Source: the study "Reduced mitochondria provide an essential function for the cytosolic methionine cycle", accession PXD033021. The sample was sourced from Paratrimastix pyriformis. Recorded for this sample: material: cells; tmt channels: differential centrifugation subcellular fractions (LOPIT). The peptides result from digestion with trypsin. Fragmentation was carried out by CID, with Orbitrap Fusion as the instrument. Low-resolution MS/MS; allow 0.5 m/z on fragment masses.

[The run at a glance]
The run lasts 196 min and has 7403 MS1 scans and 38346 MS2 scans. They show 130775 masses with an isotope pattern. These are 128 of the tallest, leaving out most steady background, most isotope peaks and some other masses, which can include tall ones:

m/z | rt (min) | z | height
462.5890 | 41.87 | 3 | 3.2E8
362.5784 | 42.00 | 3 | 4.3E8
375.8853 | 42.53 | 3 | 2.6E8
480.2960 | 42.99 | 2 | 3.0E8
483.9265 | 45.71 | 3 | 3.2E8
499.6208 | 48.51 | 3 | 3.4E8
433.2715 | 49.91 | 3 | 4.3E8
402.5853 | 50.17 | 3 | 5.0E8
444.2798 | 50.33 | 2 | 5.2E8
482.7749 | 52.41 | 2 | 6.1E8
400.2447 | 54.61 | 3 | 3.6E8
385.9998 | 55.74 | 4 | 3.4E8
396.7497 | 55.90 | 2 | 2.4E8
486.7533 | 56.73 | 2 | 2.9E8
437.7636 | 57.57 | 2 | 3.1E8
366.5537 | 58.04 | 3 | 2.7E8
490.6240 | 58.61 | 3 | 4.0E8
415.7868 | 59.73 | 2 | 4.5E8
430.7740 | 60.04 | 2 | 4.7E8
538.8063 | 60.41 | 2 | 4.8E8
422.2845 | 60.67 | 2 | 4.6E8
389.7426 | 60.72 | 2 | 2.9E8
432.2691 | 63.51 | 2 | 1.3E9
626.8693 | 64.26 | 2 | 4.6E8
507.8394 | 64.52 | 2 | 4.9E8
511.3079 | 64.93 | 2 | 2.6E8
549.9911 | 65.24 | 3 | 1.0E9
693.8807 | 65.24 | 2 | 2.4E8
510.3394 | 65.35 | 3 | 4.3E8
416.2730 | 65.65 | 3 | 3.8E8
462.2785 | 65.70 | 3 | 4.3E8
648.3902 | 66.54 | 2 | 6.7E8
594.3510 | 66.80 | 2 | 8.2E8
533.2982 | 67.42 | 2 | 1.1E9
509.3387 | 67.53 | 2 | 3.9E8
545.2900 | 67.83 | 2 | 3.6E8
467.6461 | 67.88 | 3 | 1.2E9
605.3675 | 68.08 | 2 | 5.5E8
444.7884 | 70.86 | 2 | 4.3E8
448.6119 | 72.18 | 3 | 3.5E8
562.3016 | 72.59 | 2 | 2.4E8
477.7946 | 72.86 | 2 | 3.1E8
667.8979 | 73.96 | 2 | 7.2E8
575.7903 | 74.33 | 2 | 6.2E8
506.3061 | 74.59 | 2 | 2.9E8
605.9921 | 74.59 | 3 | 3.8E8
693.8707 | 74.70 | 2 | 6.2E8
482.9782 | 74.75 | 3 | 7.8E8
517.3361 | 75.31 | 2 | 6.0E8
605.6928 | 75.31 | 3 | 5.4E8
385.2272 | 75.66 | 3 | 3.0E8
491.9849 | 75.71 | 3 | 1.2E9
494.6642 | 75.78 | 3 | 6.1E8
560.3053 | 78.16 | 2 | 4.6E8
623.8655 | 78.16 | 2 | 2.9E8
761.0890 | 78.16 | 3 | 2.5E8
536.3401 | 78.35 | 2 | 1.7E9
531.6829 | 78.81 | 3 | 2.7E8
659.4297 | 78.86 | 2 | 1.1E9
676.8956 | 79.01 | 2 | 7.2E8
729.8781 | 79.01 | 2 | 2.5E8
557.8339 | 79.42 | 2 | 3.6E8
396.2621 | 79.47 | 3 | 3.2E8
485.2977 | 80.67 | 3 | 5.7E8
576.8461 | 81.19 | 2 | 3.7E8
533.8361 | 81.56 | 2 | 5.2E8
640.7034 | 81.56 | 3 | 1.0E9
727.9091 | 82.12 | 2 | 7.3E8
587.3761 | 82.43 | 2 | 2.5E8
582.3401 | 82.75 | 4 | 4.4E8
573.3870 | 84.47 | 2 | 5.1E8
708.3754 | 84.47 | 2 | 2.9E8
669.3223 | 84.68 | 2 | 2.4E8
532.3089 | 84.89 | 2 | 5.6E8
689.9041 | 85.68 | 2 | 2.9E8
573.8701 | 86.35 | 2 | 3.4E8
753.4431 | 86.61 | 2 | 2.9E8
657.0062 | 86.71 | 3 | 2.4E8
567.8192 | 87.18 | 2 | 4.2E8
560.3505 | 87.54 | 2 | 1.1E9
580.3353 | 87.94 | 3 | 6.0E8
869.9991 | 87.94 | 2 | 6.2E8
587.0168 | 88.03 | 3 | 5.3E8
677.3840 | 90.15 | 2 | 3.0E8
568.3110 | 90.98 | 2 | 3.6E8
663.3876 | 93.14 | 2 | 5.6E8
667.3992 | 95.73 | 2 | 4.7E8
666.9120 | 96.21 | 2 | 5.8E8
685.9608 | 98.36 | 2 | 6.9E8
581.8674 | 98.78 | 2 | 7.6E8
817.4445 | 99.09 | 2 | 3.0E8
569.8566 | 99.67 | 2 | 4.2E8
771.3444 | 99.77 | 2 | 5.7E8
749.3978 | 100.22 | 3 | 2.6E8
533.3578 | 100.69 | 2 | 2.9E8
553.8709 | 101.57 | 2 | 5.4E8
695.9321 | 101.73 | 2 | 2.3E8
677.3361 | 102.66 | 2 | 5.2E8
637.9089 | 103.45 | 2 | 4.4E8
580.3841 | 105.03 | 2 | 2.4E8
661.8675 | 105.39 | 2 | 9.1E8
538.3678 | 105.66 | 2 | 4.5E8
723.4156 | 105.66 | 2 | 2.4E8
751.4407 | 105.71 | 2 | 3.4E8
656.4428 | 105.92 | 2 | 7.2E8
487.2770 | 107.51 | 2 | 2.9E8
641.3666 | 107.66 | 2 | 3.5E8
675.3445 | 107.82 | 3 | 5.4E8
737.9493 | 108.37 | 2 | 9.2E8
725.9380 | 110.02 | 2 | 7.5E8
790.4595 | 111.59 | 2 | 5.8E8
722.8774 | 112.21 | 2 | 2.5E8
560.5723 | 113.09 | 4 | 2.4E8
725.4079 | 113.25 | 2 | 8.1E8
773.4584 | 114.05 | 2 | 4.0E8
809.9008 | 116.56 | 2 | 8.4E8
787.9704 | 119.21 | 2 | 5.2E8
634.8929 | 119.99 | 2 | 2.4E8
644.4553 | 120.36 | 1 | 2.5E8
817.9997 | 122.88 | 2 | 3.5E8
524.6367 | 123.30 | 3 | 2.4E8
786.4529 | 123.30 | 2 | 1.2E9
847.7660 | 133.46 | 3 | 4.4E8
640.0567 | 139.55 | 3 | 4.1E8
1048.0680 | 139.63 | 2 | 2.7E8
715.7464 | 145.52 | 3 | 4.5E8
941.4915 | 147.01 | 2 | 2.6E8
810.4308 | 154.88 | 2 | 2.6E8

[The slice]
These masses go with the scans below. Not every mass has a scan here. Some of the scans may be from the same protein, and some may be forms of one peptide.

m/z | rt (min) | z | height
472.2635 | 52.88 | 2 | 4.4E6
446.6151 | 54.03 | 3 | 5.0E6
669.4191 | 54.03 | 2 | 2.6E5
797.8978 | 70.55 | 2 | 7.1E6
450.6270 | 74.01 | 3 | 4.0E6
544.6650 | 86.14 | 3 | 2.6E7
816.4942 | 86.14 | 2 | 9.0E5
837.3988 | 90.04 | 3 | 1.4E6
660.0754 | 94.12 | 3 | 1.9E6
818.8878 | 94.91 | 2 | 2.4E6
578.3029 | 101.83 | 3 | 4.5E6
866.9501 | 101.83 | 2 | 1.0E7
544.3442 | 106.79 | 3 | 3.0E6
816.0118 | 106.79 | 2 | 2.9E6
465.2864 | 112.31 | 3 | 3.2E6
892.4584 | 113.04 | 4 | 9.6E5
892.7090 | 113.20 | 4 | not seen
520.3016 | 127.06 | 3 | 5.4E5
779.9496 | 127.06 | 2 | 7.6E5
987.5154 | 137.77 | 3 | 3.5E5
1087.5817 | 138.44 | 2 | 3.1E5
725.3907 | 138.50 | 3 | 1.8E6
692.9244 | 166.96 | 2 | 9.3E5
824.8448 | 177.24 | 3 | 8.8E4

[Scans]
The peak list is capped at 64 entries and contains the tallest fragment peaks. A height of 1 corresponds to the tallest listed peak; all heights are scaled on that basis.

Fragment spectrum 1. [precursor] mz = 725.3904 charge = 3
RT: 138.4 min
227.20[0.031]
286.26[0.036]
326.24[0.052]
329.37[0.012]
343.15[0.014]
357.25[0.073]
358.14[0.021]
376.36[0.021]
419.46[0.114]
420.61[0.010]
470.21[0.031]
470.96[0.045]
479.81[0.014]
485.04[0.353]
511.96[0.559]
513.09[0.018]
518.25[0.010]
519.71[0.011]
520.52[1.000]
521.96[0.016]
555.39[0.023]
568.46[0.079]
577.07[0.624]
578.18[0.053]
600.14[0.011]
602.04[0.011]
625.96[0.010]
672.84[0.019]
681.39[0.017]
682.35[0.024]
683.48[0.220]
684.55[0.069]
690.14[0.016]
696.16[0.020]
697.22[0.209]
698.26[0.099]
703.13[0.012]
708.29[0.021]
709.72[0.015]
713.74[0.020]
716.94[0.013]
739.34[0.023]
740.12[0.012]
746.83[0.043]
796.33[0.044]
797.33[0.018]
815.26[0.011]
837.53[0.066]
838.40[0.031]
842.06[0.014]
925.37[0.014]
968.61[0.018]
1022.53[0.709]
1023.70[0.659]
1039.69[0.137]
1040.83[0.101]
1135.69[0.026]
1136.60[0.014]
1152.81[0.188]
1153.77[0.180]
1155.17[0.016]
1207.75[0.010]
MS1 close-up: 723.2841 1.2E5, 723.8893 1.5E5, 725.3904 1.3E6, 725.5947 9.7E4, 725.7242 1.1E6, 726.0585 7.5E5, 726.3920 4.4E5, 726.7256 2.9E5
Putative peptide: [+229.1629]-LLVQPGMALPEVPYM[+15.9949]DR
ID confidence: 99%
Identified fragments:
* 520.52 = b8 2+
* 1022.53 = y8
* 577.07 = b9 2+
* 511.96 = y8 2+
* 485.04 = b7 2+
* 683.48 = b4
* 697.22 = y5
* 1152.81 = b9
* 1039.69 = b8
* 419.46 = b6 2+
* 1040.83 = b8 M+1
* 698.26 = y5 M+1
* 684.55 = b4 M+1
* 837.53 = b6
* 796.33 = y6
* 746.83 = y13 2+
* 838.40 = b6 M+1
* 739.34 = b12 2+
* 555.39 = b3
* 797.33 = y6 M+1

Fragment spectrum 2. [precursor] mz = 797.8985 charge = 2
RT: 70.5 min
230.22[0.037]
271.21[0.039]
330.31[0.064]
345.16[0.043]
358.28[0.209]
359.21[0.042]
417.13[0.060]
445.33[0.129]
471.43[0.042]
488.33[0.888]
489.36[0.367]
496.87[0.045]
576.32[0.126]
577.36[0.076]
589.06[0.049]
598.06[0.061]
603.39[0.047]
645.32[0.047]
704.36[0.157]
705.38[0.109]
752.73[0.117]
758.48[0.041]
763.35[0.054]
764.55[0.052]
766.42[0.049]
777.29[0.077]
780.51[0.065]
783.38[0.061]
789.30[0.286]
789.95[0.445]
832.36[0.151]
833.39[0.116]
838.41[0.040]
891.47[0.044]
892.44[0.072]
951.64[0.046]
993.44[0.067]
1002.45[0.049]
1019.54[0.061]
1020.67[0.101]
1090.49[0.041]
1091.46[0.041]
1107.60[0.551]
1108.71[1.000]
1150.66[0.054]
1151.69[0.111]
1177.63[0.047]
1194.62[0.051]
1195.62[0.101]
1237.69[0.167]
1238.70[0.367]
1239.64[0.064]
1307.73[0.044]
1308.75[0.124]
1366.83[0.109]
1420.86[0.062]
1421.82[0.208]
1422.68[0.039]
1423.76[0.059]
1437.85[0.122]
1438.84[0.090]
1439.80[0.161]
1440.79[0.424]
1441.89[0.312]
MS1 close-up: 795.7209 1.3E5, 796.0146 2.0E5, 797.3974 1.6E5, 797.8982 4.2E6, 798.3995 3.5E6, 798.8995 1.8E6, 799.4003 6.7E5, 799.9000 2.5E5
Putative peptide: [+229.1629]-QSMQQC[+57.0215]DSLLR
ID confidence: 99%
Identified fragments:
* 488.33 = y4
* 1107.60 = b7
* 489.36 = y4 M+1
* 358.28 = b1
* 1237.69 = y10
* 704.36 = b4
* 832.36 = b5
* 445.33 = b2
* 576.32 = b3
* 330.31 = a1
* 1019.54 = y8
* 763.35 = y6
* 1150.66 = y9
* 1194.62 = b8
* 1002.45 = y8-NH3
* 1177.63 = b8-NH3
* 603.39 = y5
* 891.47 = y7
* 1307.73 = b9
* 359.21 = b1 M+1
* 1090.49 = b7-NH3
* 271.21 = y2-NH3

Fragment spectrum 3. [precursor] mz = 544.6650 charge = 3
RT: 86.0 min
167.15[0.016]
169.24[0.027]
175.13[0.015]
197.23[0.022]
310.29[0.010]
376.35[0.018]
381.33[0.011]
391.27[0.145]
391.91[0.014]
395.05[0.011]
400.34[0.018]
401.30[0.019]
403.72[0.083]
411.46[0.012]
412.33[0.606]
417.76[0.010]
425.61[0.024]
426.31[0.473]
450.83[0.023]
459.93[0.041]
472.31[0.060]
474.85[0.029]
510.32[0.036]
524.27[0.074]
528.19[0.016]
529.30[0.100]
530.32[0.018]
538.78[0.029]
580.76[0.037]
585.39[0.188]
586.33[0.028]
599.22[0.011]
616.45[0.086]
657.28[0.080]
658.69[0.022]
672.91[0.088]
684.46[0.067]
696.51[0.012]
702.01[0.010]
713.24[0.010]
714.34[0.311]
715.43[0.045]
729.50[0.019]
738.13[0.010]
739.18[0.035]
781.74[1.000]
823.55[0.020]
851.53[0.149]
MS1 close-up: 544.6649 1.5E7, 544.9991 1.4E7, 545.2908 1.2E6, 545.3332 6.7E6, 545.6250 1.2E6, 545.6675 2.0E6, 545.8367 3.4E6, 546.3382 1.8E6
Putative peptide: [+229.1629]-AVEQGHPVLALIR
ID confidence: 99%
Identified fragments:
* 426.31 = b6 2+
* 714.34 = b5
* 585.39 = y5
* 851.53 = b6
* 391.27 = y7 2+
* 529.30 = b3
* 672.91 = b11 2+
* 616.45 = b10 2+
* 657.28 = b4
* 524.27 = b8 2+
* 684.46 = y6
* 472.31 = y4
* 715.43 = b5 M+1
* 459.93 = y8 2+
* 580.76 = b9 2+
* 538.78 = precursor-H2O 3+
* 474.85 = b7 2+
* 586.33 = y5 M+1
* 450.83 = y8-H2O 2+
* 530.32 = b3 M+1

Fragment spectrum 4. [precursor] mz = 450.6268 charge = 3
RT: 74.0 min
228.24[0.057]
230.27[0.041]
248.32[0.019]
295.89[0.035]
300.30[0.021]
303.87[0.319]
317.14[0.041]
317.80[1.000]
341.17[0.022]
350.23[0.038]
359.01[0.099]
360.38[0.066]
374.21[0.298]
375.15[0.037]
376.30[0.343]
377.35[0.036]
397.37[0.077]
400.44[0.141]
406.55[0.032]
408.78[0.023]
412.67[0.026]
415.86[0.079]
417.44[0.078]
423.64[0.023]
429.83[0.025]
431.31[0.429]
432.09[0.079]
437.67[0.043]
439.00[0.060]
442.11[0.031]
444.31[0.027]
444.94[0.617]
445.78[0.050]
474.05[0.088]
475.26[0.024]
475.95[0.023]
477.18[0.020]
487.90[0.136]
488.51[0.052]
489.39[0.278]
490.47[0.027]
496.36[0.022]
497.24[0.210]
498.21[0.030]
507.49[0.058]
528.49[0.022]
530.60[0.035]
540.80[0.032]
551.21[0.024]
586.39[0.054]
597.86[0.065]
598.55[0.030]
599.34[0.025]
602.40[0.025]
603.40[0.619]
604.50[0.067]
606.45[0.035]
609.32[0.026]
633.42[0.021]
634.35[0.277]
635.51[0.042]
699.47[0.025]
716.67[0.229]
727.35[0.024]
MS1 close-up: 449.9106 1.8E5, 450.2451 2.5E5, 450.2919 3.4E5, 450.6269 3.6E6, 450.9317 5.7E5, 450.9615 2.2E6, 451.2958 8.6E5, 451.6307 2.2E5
Putative peptide: [+229.1629]-VAPHLNLK[+229.1629]
ID confidence: 99%
Identified fragments:
* 317.80 = b4 2+ or y6 3+
* 603.40 = y3
* 444.94 = precursor-H2O 3+
* 431.31 = b6 2+
* 376.30 = y1
* 374.21 = b5 2+
* 489.39 = y2
* 634.35 = b4
* 716.67 = y4
* 497.24 = b3
* 400.44 = b2
* 487.90 = b7 2+
* 359.01 = y4 2+
* 604.50 = y3 M+1
* 635.51 = b4 M+1
* 377.35 = y1 M+1
* 498.21 = b3 M+1
* 490.47 = y2 M+1

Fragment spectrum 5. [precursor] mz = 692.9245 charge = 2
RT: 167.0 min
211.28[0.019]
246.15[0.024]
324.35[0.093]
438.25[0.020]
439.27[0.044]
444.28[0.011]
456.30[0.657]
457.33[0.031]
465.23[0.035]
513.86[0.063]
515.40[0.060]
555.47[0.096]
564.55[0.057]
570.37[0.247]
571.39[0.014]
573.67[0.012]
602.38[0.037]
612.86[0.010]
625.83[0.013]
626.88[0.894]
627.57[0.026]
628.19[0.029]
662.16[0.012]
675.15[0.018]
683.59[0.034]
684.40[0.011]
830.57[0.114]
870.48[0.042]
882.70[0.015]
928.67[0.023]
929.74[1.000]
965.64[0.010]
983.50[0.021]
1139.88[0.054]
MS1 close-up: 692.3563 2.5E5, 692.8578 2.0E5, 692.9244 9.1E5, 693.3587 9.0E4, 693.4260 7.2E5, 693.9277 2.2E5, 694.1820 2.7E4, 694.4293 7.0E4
Putative peptide: [+229.1629]-TLAPAFVPLLN
ID confidence: 99%
Identified fragments:
* 929.74 = b7
* 456.30 = y4
* 830.57 = b6
* 555.47 = y5
* 515.40 = b3
* 1139.88 = b9
* 439.27 = y4-NH3
* 870.48 = y8
* 683.59 = b5
* 457.33 = y4 M+1
* 246.15 = y2

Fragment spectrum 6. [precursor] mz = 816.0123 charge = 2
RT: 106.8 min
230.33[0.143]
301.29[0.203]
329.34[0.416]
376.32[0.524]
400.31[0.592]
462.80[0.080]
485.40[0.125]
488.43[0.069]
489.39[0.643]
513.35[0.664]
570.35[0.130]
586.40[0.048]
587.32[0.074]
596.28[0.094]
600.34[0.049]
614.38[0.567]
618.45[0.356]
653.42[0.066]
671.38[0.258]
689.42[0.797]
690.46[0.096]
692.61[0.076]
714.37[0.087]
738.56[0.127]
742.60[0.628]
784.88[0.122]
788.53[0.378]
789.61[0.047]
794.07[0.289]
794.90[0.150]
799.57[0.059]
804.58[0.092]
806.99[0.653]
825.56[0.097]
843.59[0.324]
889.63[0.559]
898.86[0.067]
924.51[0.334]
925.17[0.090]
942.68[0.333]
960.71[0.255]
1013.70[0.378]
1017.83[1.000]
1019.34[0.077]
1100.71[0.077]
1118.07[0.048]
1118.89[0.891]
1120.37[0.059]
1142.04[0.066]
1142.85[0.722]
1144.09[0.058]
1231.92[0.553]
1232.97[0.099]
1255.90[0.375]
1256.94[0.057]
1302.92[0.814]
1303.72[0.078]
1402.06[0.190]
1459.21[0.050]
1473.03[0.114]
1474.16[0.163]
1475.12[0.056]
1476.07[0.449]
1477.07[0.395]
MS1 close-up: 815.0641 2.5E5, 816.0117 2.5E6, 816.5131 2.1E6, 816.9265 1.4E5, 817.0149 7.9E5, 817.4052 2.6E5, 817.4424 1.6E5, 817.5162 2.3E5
Putative peptide: [+229.1629]-VALTGATVAEIK[+229.1629]
ID confidence: 99%
Identified fragments:
* 1017.83 = y8
* 1118.89 = y9
* 1302.92 = y11
* 689.42 = y4
* 1142.85 = b10
* 513.35 = b3
* 806.99 = precursor-H2O 2+
* 489.39 = y2
* 742.60 = b6
* 400.31 = b2
* 614.38 = b4
* 889.63 = y6
* 1231.92 = y10
* 376.32 = y1
* 329.34 = b1
* 788.53 = y5
* 1013.70 = b9
* 1255.90 = b11
* 618.45 = y3
* 942.68 = b8
* 843.59 = b7
* 671.38 = b5
* 960.71 = y7
* 301.29 = a1
* 485.40 = a3
* 1232.97 = y10 M+1
* 825.56 = b7-H2O
* 690.46 = y4 M+1
* 596.28 = b4-H2O
* 1303.72 = y11 M+1
* 1100.71 = y9-H2O
* 653.42 = b5-H2O
* 1256.94 = b11 M+1
* 600.34 = y3-H2O
* 586.40 = a4
* 789.61 = y5 M+1

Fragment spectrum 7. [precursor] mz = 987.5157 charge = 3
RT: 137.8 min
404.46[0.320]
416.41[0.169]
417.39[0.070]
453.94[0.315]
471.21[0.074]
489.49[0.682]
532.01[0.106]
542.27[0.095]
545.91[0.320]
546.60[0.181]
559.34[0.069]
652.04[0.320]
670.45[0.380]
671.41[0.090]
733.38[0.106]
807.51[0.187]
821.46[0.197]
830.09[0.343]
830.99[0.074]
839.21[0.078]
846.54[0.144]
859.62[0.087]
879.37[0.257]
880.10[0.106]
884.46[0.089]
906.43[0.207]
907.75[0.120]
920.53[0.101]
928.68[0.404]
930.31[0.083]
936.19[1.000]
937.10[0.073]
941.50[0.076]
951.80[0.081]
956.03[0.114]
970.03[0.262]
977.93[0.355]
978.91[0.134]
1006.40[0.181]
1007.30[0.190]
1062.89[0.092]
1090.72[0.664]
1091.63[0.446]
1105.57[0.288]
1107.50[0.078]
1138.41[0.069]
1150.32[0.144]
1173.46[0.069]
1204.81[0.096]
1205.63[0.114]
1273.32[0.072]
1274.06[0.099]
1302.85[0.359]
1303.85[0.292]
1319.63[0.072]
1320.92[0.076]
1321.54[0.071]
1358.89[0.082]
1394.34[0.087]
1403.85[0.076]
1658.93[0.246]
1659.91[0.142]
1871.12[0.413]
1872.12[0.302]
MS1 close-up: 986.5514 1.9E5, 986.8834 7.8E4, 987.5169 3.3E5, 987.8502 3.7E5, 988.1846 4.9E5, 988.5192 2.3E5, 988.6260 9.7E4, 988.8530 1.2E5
Putative peptide: [+229.1629]-LQAQHVALPDPNQDVVC[+57.0215]LAMDAVAR
ID confidence: 99%
Identified fragments:
* 936.19 = y17 2+
* 489.49 = b7 2+
* 1090.72 = b8
* 1091.63 = b8 M+1
* 1871.12 = y17
* 928.68 = b15 2+
* 670.45 = b4
* 1302.85 = b10
* 977.93 = b16 2+
* 830.09 = y15 2+
* 404.46 = b5 2+
* 545.91 = b8 2+
* 652.04 = b10 2+
* 453.94 = b6 2+
* 1872.12 = y17 M+1
* 1303.85 = b10 M+1
* 1105.57 = y10
* 879.37 = b14 2+
* 1658.93 = y15
* 906.43 = b6
* 807.51 = b5
* 1006.40 = y9
* 416.41 = y4
* 846.54 = y8
* 1150.32 = b19 2+
* 1659.91 = y15 M+1
* 733.38 = y7
* 1204.81 = y11
* 542.27 = b3
* 671.41 = b4 M+1
* 471.21 = b2
* 1319.63 = y12
* 1273.32 = b21 2+

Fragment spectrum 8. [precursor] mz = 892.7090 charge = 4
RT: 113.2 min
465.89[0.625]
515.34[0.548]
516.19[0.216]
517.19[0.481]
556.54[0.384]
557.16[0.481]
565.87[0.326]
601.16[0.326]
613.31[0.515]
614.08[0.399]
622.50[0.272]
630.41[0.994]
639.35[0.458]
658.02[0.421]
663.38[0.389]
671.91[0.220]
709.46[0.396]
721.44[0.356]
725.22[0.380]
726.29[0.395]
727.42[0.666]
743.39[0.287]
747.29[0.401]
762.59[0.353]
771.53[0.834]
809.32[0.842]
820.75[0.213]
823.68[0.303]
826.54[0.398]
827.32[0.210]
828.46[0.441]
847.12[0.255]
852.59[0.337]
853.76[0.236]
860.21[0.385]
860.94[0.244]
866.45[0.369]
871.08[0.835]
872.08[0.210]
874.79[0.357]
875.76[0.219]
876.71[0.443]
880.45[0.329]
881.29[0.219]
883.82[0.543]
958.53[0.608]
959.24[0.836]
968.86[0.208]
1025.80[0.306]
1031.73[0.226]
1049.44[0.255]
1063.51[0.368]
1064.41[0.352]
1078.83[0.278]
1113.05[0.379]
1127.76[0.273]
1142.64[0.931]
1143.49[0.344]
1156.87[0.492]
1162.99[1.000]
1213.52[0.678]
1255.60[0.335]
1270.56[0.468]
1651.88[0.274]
Putative peptide: [+229.1629]-YLASHEVTLAEK[+229.1629]DPLWLGDM[+15.9949]C[+57.0215]STAATGR isolated at M+1
ID confidence: 99%
Identified fragments:
* 1162.99 = y19 2+
* 1142.64 = y11
* 809.32 = b17 3+
* 771.53 = b16 3+
* 1213.52 = b17 2+
* 465.89 = b6 2+
* 958.53 = b13 2+
* 515.34 = b7 2+
* 883.82 = y16 2+
* 1156.87 = b16 2+
* 828.46 = b18 3+
* 658.02 = b10 2+
* 826.54 = y15 2+
* 663.38 = y7
* 1063.51 = b15 2+
* 1143.49 = y11 M+1
* 1255.60 = y12
* 565.87 = b8 2+
* 1078.83 = b25 3+
* 1651.88 = y15
* 622.50 = b9 2+
* 847.12 = y21 3+
* 1031.73 = b23 3+
* 671.91 = b14 3+
* 968.86 = y24 3+ or b21 3+

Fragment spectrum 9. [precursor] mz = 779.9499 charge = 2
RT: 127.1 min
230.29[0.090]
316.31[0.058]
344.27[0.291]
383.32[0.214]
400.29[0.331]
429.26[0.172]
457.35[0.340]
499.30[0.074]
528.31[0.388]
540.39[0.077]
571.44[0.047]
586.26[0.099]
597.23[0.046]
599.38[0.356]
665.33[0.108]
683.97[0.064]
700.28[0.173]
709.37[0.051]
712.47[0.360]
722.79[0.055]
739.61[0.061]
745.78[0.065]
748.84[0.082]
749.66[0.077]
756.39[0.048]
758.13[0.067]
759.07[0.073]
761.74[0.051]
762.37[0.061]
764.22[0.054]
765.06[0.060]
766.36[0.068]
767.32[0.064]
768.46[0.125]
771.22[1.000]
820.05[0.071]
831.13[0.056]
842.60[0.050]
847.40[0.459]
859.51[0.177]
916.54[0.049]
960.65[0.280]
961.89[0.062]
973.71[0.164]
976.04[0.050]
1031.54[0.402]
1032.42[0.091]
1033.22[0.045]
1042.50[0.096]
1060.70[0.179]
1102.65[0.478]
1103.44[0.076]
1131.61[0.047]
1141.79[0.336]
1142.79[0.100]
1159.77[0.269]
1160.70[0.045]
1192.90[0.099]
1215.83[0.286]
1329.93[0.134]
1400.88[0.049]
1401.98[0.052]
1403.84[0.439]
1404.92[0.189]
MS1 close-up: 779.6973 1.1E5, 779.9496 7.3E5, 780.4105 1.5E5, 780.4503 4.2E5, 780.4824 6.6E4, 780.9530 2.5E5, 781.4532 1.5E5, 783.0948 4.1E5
Putative peptide: [+229.1629]-NLAALFNSVPGAR
ID confidence: 99%
Identified fragments:
* 771.22 = precursor-H2O 2+
* 1102.65 = y11
* 847.40 = y8
* 1031.54 = y10
* 528.31 = b3
* 712.47 = b5
* 599.38 = b4
* 457.35 = b2
* 1141.79 = b9-H2O
* 400.29 = y4
* 344.27 = b1
* 1215.83 = y12
* 960.65 = y9
* 1159.77 = b9
* 383.32 = y4-NH3
* 1060.70 = b8
* 859.51 = b6
* 700.28 = y7
* 429.26 = a2
* 973.71 = b7
* 1142.79 = b9-H2O M+1
* 586.26 = y6
* 1042.50 = b8-H2O
* 1032.42 = y10 M+1
* 499.30 = y5
* 316.31 = a1
* 842.60 = b6-NH3
* 571.44 = a4
* 1160.70 = b9 M+1

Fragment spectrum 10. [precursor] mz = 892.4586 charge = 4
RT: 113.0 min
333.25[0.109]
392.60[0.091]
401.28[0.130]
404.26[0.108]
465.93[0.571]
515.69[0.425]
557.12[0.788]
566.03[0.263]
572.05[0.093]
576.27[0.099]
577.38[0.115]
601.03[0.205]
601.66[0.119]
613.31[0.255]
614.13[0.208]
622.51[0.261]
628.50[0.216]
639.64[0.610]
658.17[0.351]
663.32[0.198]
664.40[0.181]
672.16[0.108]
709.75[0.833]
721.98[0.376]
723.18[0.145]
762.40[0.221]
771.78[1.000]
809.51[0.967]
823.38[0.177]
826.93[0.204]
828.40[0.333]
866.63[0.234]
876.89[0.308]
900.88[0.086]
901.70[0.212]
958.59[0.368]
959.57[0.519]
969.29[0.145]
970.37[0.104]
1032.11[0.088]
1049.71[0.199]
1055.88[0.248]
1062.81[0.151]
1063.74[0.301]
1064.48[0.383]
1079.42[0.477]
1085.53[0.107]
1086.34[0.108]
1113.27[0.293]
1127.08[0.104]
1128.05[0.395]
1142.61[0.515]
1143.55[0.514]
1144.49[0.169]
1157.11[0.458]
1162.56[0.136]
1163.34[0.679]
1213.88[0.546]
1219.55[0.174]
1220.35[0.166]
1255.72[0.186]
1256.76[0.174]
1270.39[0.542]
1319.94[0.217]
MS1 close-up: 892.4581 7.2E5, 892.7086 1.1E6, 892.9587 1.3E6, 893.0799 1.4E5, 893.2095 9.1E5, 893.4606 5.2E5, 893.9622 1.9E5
Putative peptide: [+229.1629]-YLASHEVTLAEK[+229.1629]DPLWLGDM[+15.9949]C[+57.0215]STAATGR
ID confidence: 99%
Identified fragments:
* 771.78 = b16 3+
* 809.51 = b17 3+
* 709.75 = b15 3+
* 465.93 = b6 2+
* 1142.61 = y11
* 1157.11 = b16 2+
* 958.59 = b13 2+
* 658.17 = b10 2+
* 828.40 = b18 3+
* 1063.74 = b15 2+
* 566.03 = b8 2+
* 622.51 = b9 2+
* 866.63 = b19 3+
* 628.50 = y12 2+
* 663.32 = y7
* 1255.72 = y12
* 823.38 = y8
* 1256.76 = y12 M+1
* 1219.55 = y20 2+
* 1062.81 = y17 2+
* 1162.56 = y19 2+
* 401.28 = b5 2+
* 577.38 = b3
* 333.25 = y3
* 404.26 = y4
* 1085.53 = y10
* 1127.08 = y18 2+
* 576.27 = y6

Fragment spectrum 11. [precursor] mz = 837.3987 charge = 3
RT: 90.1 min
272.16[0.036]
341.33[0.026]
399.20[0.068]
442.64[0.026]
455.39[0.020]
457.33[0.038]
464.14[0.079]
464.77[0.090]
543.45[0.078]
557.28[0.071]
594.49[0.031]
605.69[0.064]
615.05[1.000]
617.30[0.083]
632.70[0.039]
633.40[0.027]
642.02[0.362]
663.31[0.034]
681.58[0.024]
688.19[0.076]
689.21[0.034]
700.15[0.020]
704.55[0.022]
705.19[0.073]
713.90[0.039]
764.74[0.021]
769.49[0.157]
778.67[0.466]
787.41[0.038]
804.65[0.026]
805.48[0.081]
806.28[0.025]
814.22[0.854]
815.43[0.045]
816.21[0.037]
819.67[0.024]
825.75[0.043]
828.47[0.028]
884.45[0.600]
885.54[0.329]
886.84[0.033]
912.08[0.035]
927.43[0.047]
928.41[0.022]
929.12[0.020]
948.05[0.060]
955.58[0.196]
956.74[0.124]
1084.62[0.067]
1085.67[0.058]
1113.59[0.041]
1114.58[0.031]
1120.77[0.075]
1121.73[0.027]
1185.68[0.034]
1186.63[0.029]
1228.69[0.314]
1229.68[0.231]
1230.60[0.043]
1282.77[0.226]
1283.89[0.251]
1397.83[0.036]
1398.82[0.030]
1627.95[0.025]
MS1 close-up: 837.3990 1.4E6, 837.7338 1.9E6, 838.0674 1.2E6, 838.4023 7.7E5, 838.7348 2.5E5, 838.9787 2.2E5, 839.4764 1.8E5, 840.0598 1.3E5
Putative peptide: [+229.1629]-VQHSMDWDPTEAPVASEEPR
ID confidence: 99%
Identified fragments:
* 615.05 = b8 2+
* 814.22 = b12 2+
* 884.45 = y8
* 778.67 = b11 2+
* 642.02 = y12 2+
* 885.54 = y8 M+1
* 1228.69 = b8
* 1229.68 = b8 M+1
* 1282.77 = y12
* 955.58 = y9
* 769.49 = y7-H2O or b11-H2O 2+
* 956.74 = y9 M+1
* 617.30 = y5
* 1084.62 = y10
* 1085.67 = y10 M+1
* 927.43 = b6
* 1113.59 = b7
* 713.90 = b10 2+
* 457.33 = b2
* 787.41 = y7
* 1397.83 = y13
* 272.16 = y2
* 912.08 = b14 2+
* 1185.68 = y11
* 594.49 = b3
* 1114.58 = b7 M+1
* 1398.82 = y13 M+1
* 1186.63 = y11 M+1
* 341.33 = b4 2+
* 681.58 = b4
* 928.41 = b6 M+1

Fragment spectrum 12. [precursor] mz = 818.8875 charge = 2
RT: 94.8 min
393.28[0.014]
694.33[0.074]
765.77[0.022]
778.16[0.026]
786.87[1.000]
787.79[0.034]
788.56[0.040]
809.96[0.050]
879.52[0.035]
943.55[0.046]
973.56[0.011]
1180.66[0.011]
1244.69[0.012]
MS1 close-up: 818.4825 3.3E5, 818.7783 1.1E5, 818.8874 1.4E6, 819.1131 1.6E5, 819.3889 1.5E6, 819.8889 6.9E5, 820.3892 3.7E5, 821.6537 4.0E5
Putative peptide: [+229.1629]-YSVDC[+57.0215]FM[+15.9949]NSLR
ID confidence: 60%
Identified fragments:
* 694.33 = b4
* 809.96 = precursor-H2O 2+
* 943.55 = y7
* 393.28 = b1

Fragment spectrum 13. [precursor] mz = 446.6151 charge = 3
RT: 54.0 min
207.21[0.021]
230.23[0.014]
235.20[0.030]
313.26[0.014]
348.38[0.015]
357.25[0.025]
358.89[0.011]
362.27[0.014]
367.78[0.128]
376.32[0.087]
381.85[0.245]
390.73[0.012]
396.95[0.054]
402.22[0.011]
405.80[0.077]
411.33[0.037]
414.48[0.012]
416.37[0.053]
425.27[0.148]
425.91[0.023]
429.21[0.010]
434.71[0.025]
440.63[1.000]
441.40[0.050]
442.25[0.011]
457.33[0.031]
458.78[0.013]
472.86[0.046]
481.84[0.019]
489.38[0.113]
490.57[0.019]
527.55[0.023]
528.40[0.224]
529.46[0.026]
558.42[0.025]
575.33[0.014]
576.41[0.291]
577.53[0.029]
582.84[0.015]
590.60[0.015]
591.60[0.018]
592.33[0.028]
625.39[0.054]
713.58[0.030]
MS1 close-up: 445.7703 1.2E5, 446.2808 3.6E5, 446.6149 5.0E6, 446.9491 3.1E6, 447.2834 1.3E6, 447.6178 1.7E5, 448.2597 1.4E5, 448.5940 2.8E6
Putative peptide: [+229.1629]-AGVAPHSLK[+229.1629]
ID confidence: 99%
Identified fragments:
* 440.63 = precursor-H2O 3+
* 576.41 = y3
* 381.85 = b6 2+
* 528.40 = b4
* 425.27 = b7 2+
* 489.38 = y2
* 376.32 = y1
* 405.80 = y5 2+
* 625.39 = b5
* 472.86 = b8-H2O 2+
* 457.33 = b3
* 713.58 = y4
* 577.53 = y3 M+1
* 529.46 = b4 M+1
* 357.25 = y4 2+
* 558.42 = y3-H2O
* 490.57 = y2 M+1

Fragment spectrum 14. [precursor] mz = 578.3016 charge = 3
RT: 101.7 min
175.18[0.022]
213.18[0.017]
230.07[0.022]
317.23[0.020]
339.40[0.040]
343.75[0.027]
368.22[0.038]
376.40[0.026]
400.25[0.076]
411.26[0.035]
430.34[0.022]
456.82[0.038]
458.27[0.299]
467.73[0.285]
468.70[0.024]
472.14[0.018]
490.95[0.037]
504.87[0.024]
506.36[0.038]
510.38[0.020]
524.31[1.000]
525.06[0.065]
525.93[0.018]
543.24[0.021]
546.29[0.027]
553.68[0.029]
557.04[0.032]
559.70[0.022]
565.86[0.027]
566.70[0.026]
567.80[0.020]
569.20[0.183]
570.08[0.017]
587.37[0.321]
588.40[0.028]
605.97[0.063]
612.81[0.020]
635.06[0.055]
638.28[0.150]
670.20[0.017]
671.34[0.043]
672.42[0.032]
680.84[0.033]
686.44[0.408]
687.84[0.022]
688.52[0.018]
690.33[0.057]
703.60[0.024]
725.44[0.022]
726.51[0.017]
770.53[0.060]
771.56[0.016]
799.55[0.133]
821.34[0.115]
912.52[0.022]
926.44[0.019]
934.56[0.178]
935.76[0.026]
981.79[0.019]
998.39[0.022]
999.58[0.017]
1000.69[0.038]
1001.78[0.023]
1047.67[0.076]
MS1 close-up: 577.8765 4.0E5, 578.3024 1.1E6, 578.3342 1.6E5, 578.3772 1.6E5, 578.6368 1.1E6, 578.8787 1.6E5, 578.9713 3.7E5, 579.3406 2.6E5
Putative peptide: [+229.1629]-GEGC[+57.0215]GMLLVEPVSR
ID confidence: 99%
Identified fragments:
* 524.31 = b8 2+
* 686.44 = y6
* 587.37 = y5
* 458.27 = y4
* 467.73 = b7 2+
* 934.56 = b7
* 638.28 = b10 2+
* 799.55 = y7
* 821.34 = b6
* 1047.67 = b8
* 400.25 = y7 2+
* 690.33 = b5
* 456.82 = y8 2+
* 588.40 = y5 M+1
* 343.75 = y6 2+
* 935.76 = b7 M+1
* 175.18 = y1
* 912.52 = y8

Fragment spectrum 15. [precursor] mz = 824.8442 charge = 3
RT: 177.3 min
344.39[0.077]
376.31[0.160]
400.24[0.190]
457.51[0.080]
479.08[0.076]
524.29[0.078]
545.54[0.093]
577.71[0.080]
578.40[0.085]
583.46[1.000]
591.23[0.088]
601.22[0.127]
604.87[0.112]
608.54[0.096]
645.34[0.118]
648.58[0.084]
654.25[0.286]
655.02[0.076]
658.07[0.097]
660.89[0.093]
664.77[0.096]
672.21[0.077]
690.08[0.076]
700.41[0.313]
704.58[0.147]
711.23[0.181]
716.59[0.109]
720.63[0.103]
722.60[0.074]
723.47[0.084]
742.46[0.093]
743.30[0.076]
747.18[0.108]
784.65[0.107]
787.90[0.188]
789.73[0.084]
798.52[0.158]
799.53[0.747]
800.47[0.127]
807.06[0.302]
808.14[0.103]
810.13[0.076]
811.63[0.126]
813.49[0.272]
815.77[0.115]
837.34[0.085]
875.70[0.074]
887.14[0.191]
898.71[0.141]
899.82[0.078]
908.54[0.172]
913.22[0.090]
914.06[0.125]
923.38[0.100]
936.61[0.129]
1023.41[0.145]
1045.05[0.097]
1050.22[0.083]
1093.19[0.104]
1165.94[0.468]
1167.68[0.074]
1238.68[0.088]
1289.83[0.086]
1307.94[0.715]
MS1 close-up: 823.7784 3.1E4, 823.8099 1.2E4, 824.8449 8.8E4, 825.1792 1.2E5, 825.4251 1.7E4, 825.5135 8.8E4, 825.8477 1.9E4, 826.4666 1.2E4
Putative peptide: TLAPAFVPLLNAVPAVVPVNLK[+229.1629]
ID confidence: 90%
Identified fragments:
* 583.46 = y9 2+ or b6-H2O
* 799.53 = y5
* 1307.94 = b13
* 1165.94 = y9
* 700.41 = b7
* 887.14 = y15 2+
* 400.24 = y5 2+
* 787.90 = b16 2+
* 376.31 = y1
* 898.71 = y6
* 936.61 = y16 2+
* 601.22 = b6
* 800.47 = y5 M+1
* 604.87 = b12 2+
* 899.82 = y6 M+1

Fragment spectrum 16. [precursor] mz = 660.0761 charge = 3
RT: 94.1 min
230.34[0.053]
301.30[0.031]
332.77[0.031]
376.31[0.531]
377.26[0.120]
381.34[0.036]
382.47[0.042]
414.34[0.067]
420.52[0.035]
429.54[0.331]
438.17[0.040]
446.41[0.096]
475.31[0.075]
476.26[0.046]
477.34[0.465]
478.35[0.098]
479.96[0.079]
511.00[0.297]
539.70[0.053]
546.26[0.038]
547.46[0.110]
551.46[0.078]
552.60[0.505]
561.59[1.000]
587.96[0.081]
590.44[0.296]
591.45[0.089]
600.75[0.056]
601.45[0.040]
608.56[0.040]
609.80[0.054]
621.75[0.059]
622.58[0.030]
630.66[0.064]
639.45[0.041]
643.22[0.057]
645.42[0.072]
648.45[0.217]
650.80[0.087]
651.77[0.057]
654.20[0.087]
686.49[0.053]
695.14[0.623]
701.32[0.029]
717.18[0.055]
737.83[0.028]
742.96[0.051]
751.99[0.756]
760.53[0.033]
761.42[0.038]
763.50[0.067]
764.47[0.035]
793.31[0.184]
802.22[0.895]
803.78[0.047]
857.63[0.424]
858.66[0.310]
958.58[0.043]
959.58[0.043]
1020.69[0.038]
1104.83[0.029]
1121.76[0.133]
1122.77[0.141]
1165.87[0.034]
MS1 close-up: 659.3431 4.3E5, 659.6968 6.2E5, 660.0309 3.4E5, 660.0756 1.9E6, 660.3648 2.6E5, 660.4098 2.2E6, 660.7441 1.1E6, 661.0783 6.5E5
Putative peptide: [+229.1629]-AHIIVQETPVALTK[+229.1629]
ID confidence: 99%
Identified fragments:
* 561.59 = b8 2+
* 802.22 = b13 2+
* 695.14 = b11 2+
* 376.31 = y1
* 552.60 = b8-H2O 2+
* 477.34 = y2
* 857.63 = y6
* 429.54 = y6 2+
* 511.00 = b7 2+
* 590.44 = y3
* 793.31 = b13-H2O 2+ or b13-NH3 2+
* 1121.76 = b8
* 377.26 = y1 M+1
* 478.35 = y2 M+1
* 446.41 = b6 2+
* 591.45 = y3 M+1
* 650.80 = b10-H2O 2+ or b10-NH3 2+
* 654.20 = precursor-H2O 3+
* 479.96 = y7 2+
* 551.46 = b3
* 763.50 = b5
* 609.80 = b9 2+
* 958.58 = y7
* 608.56 = y9 2+
* 1020.69 = b7
* 764.47 = b5 M+1
* 760.53 = y5
* 301.30 = b1
* 332.77 = b4 2+

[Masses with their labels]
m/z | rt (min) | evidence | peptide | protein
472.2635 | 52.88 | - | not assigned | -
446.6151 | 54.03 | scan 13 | [+229.1629]-AGVAPHSLK[+229.1629] | Narbonolide/10-deoxymethynolide synthase PikA1 (A0ABQ8U9J5)
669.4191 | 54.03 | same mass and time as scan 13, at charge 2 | [+229.1629]-AGVAPHSLK[+229.1629] | Narbonolide/10-deoxymethynolide synthase PikA1 (A0ABQ8U9J5)
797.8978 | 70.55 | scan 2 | [+229.1629]-QSMQQC[+57.0215]DSLLR | Narbonolide/10-deoxymethynolide synthase PikA1 (A0ABQ8U9J5)
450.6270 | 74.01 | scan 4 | [+229.1629]-VAPHLNLK[+229.1629] | Narbonolide/10-deoxymethynolide synthase PikA1 (A0ABQ8U9J5)
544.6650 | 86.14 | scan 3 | [+229.1629]-AVEQGHPVLALIR | Narbonolide/10-deoxymethynolide synthase PikA1 (A0ABQ8U9J5)
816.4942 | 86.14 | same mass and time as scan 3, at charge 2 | [+229.1629]-AVEQGHPVLALIR | Narbonolide/10-deoxymethynolide synthase PikA1 (A0ABQ8U9J5)
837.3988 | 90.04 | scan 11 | [+229.1629]-VQHSMDWDPTEAPVASEEPR | Narbonolide/10-deoxymethynolide synthase PikA1 (A0ABQ8U9J5)
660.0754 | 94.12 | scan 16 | [+229.1629]-AHIIVQETPVALTK[+229.1629] | Narbonolide/10-deoxymethynolide synthase PikA1 (A0ABQ8U9J5)
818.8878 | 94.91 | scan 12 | [+229.1629]-YSVDC[+57.0215]FM[+15.9949]NSLR (uncertain) | Narbonolide/10-deoxymethynolide synthase PikA1 (A0ABQ8U9J5), if the peptide is right
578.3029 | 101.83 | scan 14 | [+229.1629]-GEGC[+57.0215]GMLLVEPVSR | Narbonolide/10-deoxymethynolide synthase PikA1 (A0ABQ8U9J5)
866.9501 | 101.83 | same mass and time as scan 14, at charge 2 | [+229.1629]-GEGC[+57.0215]GMLLVEPVSR | Narbonolide/10-deoxymethynolide synthase PikA1 (A0ABQ8U9J5)
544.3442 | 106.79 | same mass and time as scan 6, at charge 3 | [+229.1629]-VALTGATVAEIK[+229.1629] | Narbonolide/10-deoxymethynolide synthase PikA1 (A0ABQ8U9J5)
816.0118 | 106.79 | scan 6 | [+229.1629]-VALTGATVAEIK[+229.1629] | Narbonolide/10-deoxymethynolide synthase PikA1 (A0ABQ8U9J5)
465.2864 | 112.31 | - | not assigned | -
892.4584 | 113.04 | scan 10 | [+229.1629]-YLASHEVTLAEK[+229.1629]DPLWLGDM[+15.9949]C[+57.0215]STAATGR | Narbonolide/10-deoxymethynolide synthase PikA1 (A0ABQ8U9J5)
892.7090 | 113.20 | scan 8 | [+229.1629]-YLASHEVTLAEK[+229.1629]DPLWLGDM[+15.9949]C[+57.0215]STAATGR isolated at M+1 | Narbonolide/10-deoxymethynolide synthase PikA1 (A0ABQ8U9J5)
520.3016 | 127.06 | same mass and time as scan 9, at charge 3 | [+229.1629]-NLAALFNSVPGAR | Narbonolide/10-deoxymethynolide synthase PikA1 (A0ABQ8U9J5)
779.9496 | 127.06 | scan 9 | [+229.1629]-NLAALFNSVPGAR | Narbonolide/10-deoxymethynolide synthase PikA1 (A0ABQ8U9J5)
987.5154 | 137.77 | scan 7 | [+229.1629]-LQAQHVALPDPNQDVVC[+57.0215]LAMDAVAR | Narbonolide/10-deoxymethynolide synthase PikA1 (A0ABQ8U9J5)
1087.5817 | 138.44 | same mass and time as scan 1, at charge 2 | [+229.1629]-LLVQPGMALPEVPYM[+15.9949]DR | Narbonolide/10-deoxymethynolide synthase PikA1 (A0ABQ8U9J5)
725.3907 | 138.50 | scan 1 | [+229.1629]-LLVQPGMALPEVPYM[+15.9949]DR | Narbonolide/10-deoxymethynolide synthase PikA1 (A0ABQ8U9J5)
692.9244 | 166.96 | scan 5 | [+229.1629]-TLAPAFVPLLN | Narbonolide/10-deoxymethynolide synthase PikA1 (A0ABQ8U9J5)
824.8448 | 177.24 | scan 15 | TLAPAFVPLLNAVPAVVPVNLK[+229.1629] | Narbonolide/10-deoxymethynolide synthase PikA1 (A0ABQ8U9J5)

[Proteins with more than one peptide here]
- Scans 1, 2, 3, 4, 5, 6, 7, 8, 9, 10, 11, 13, 14, 15 and 16: 14 peptides of Narbonolide/10-deoxymethynolide synthase PikA1 (PAPYR_8948, A0ABQ8U9J5). These scans cover residues 6998-7010, 7314-7338, 7604-7620, 7643-7662, 8022-8030, 8158-8184, 8294-8323, 8347-8360, 8402-8429, 8436-8447 and 8496-8506 of its 17079 residues. Scan 12 may belong here too.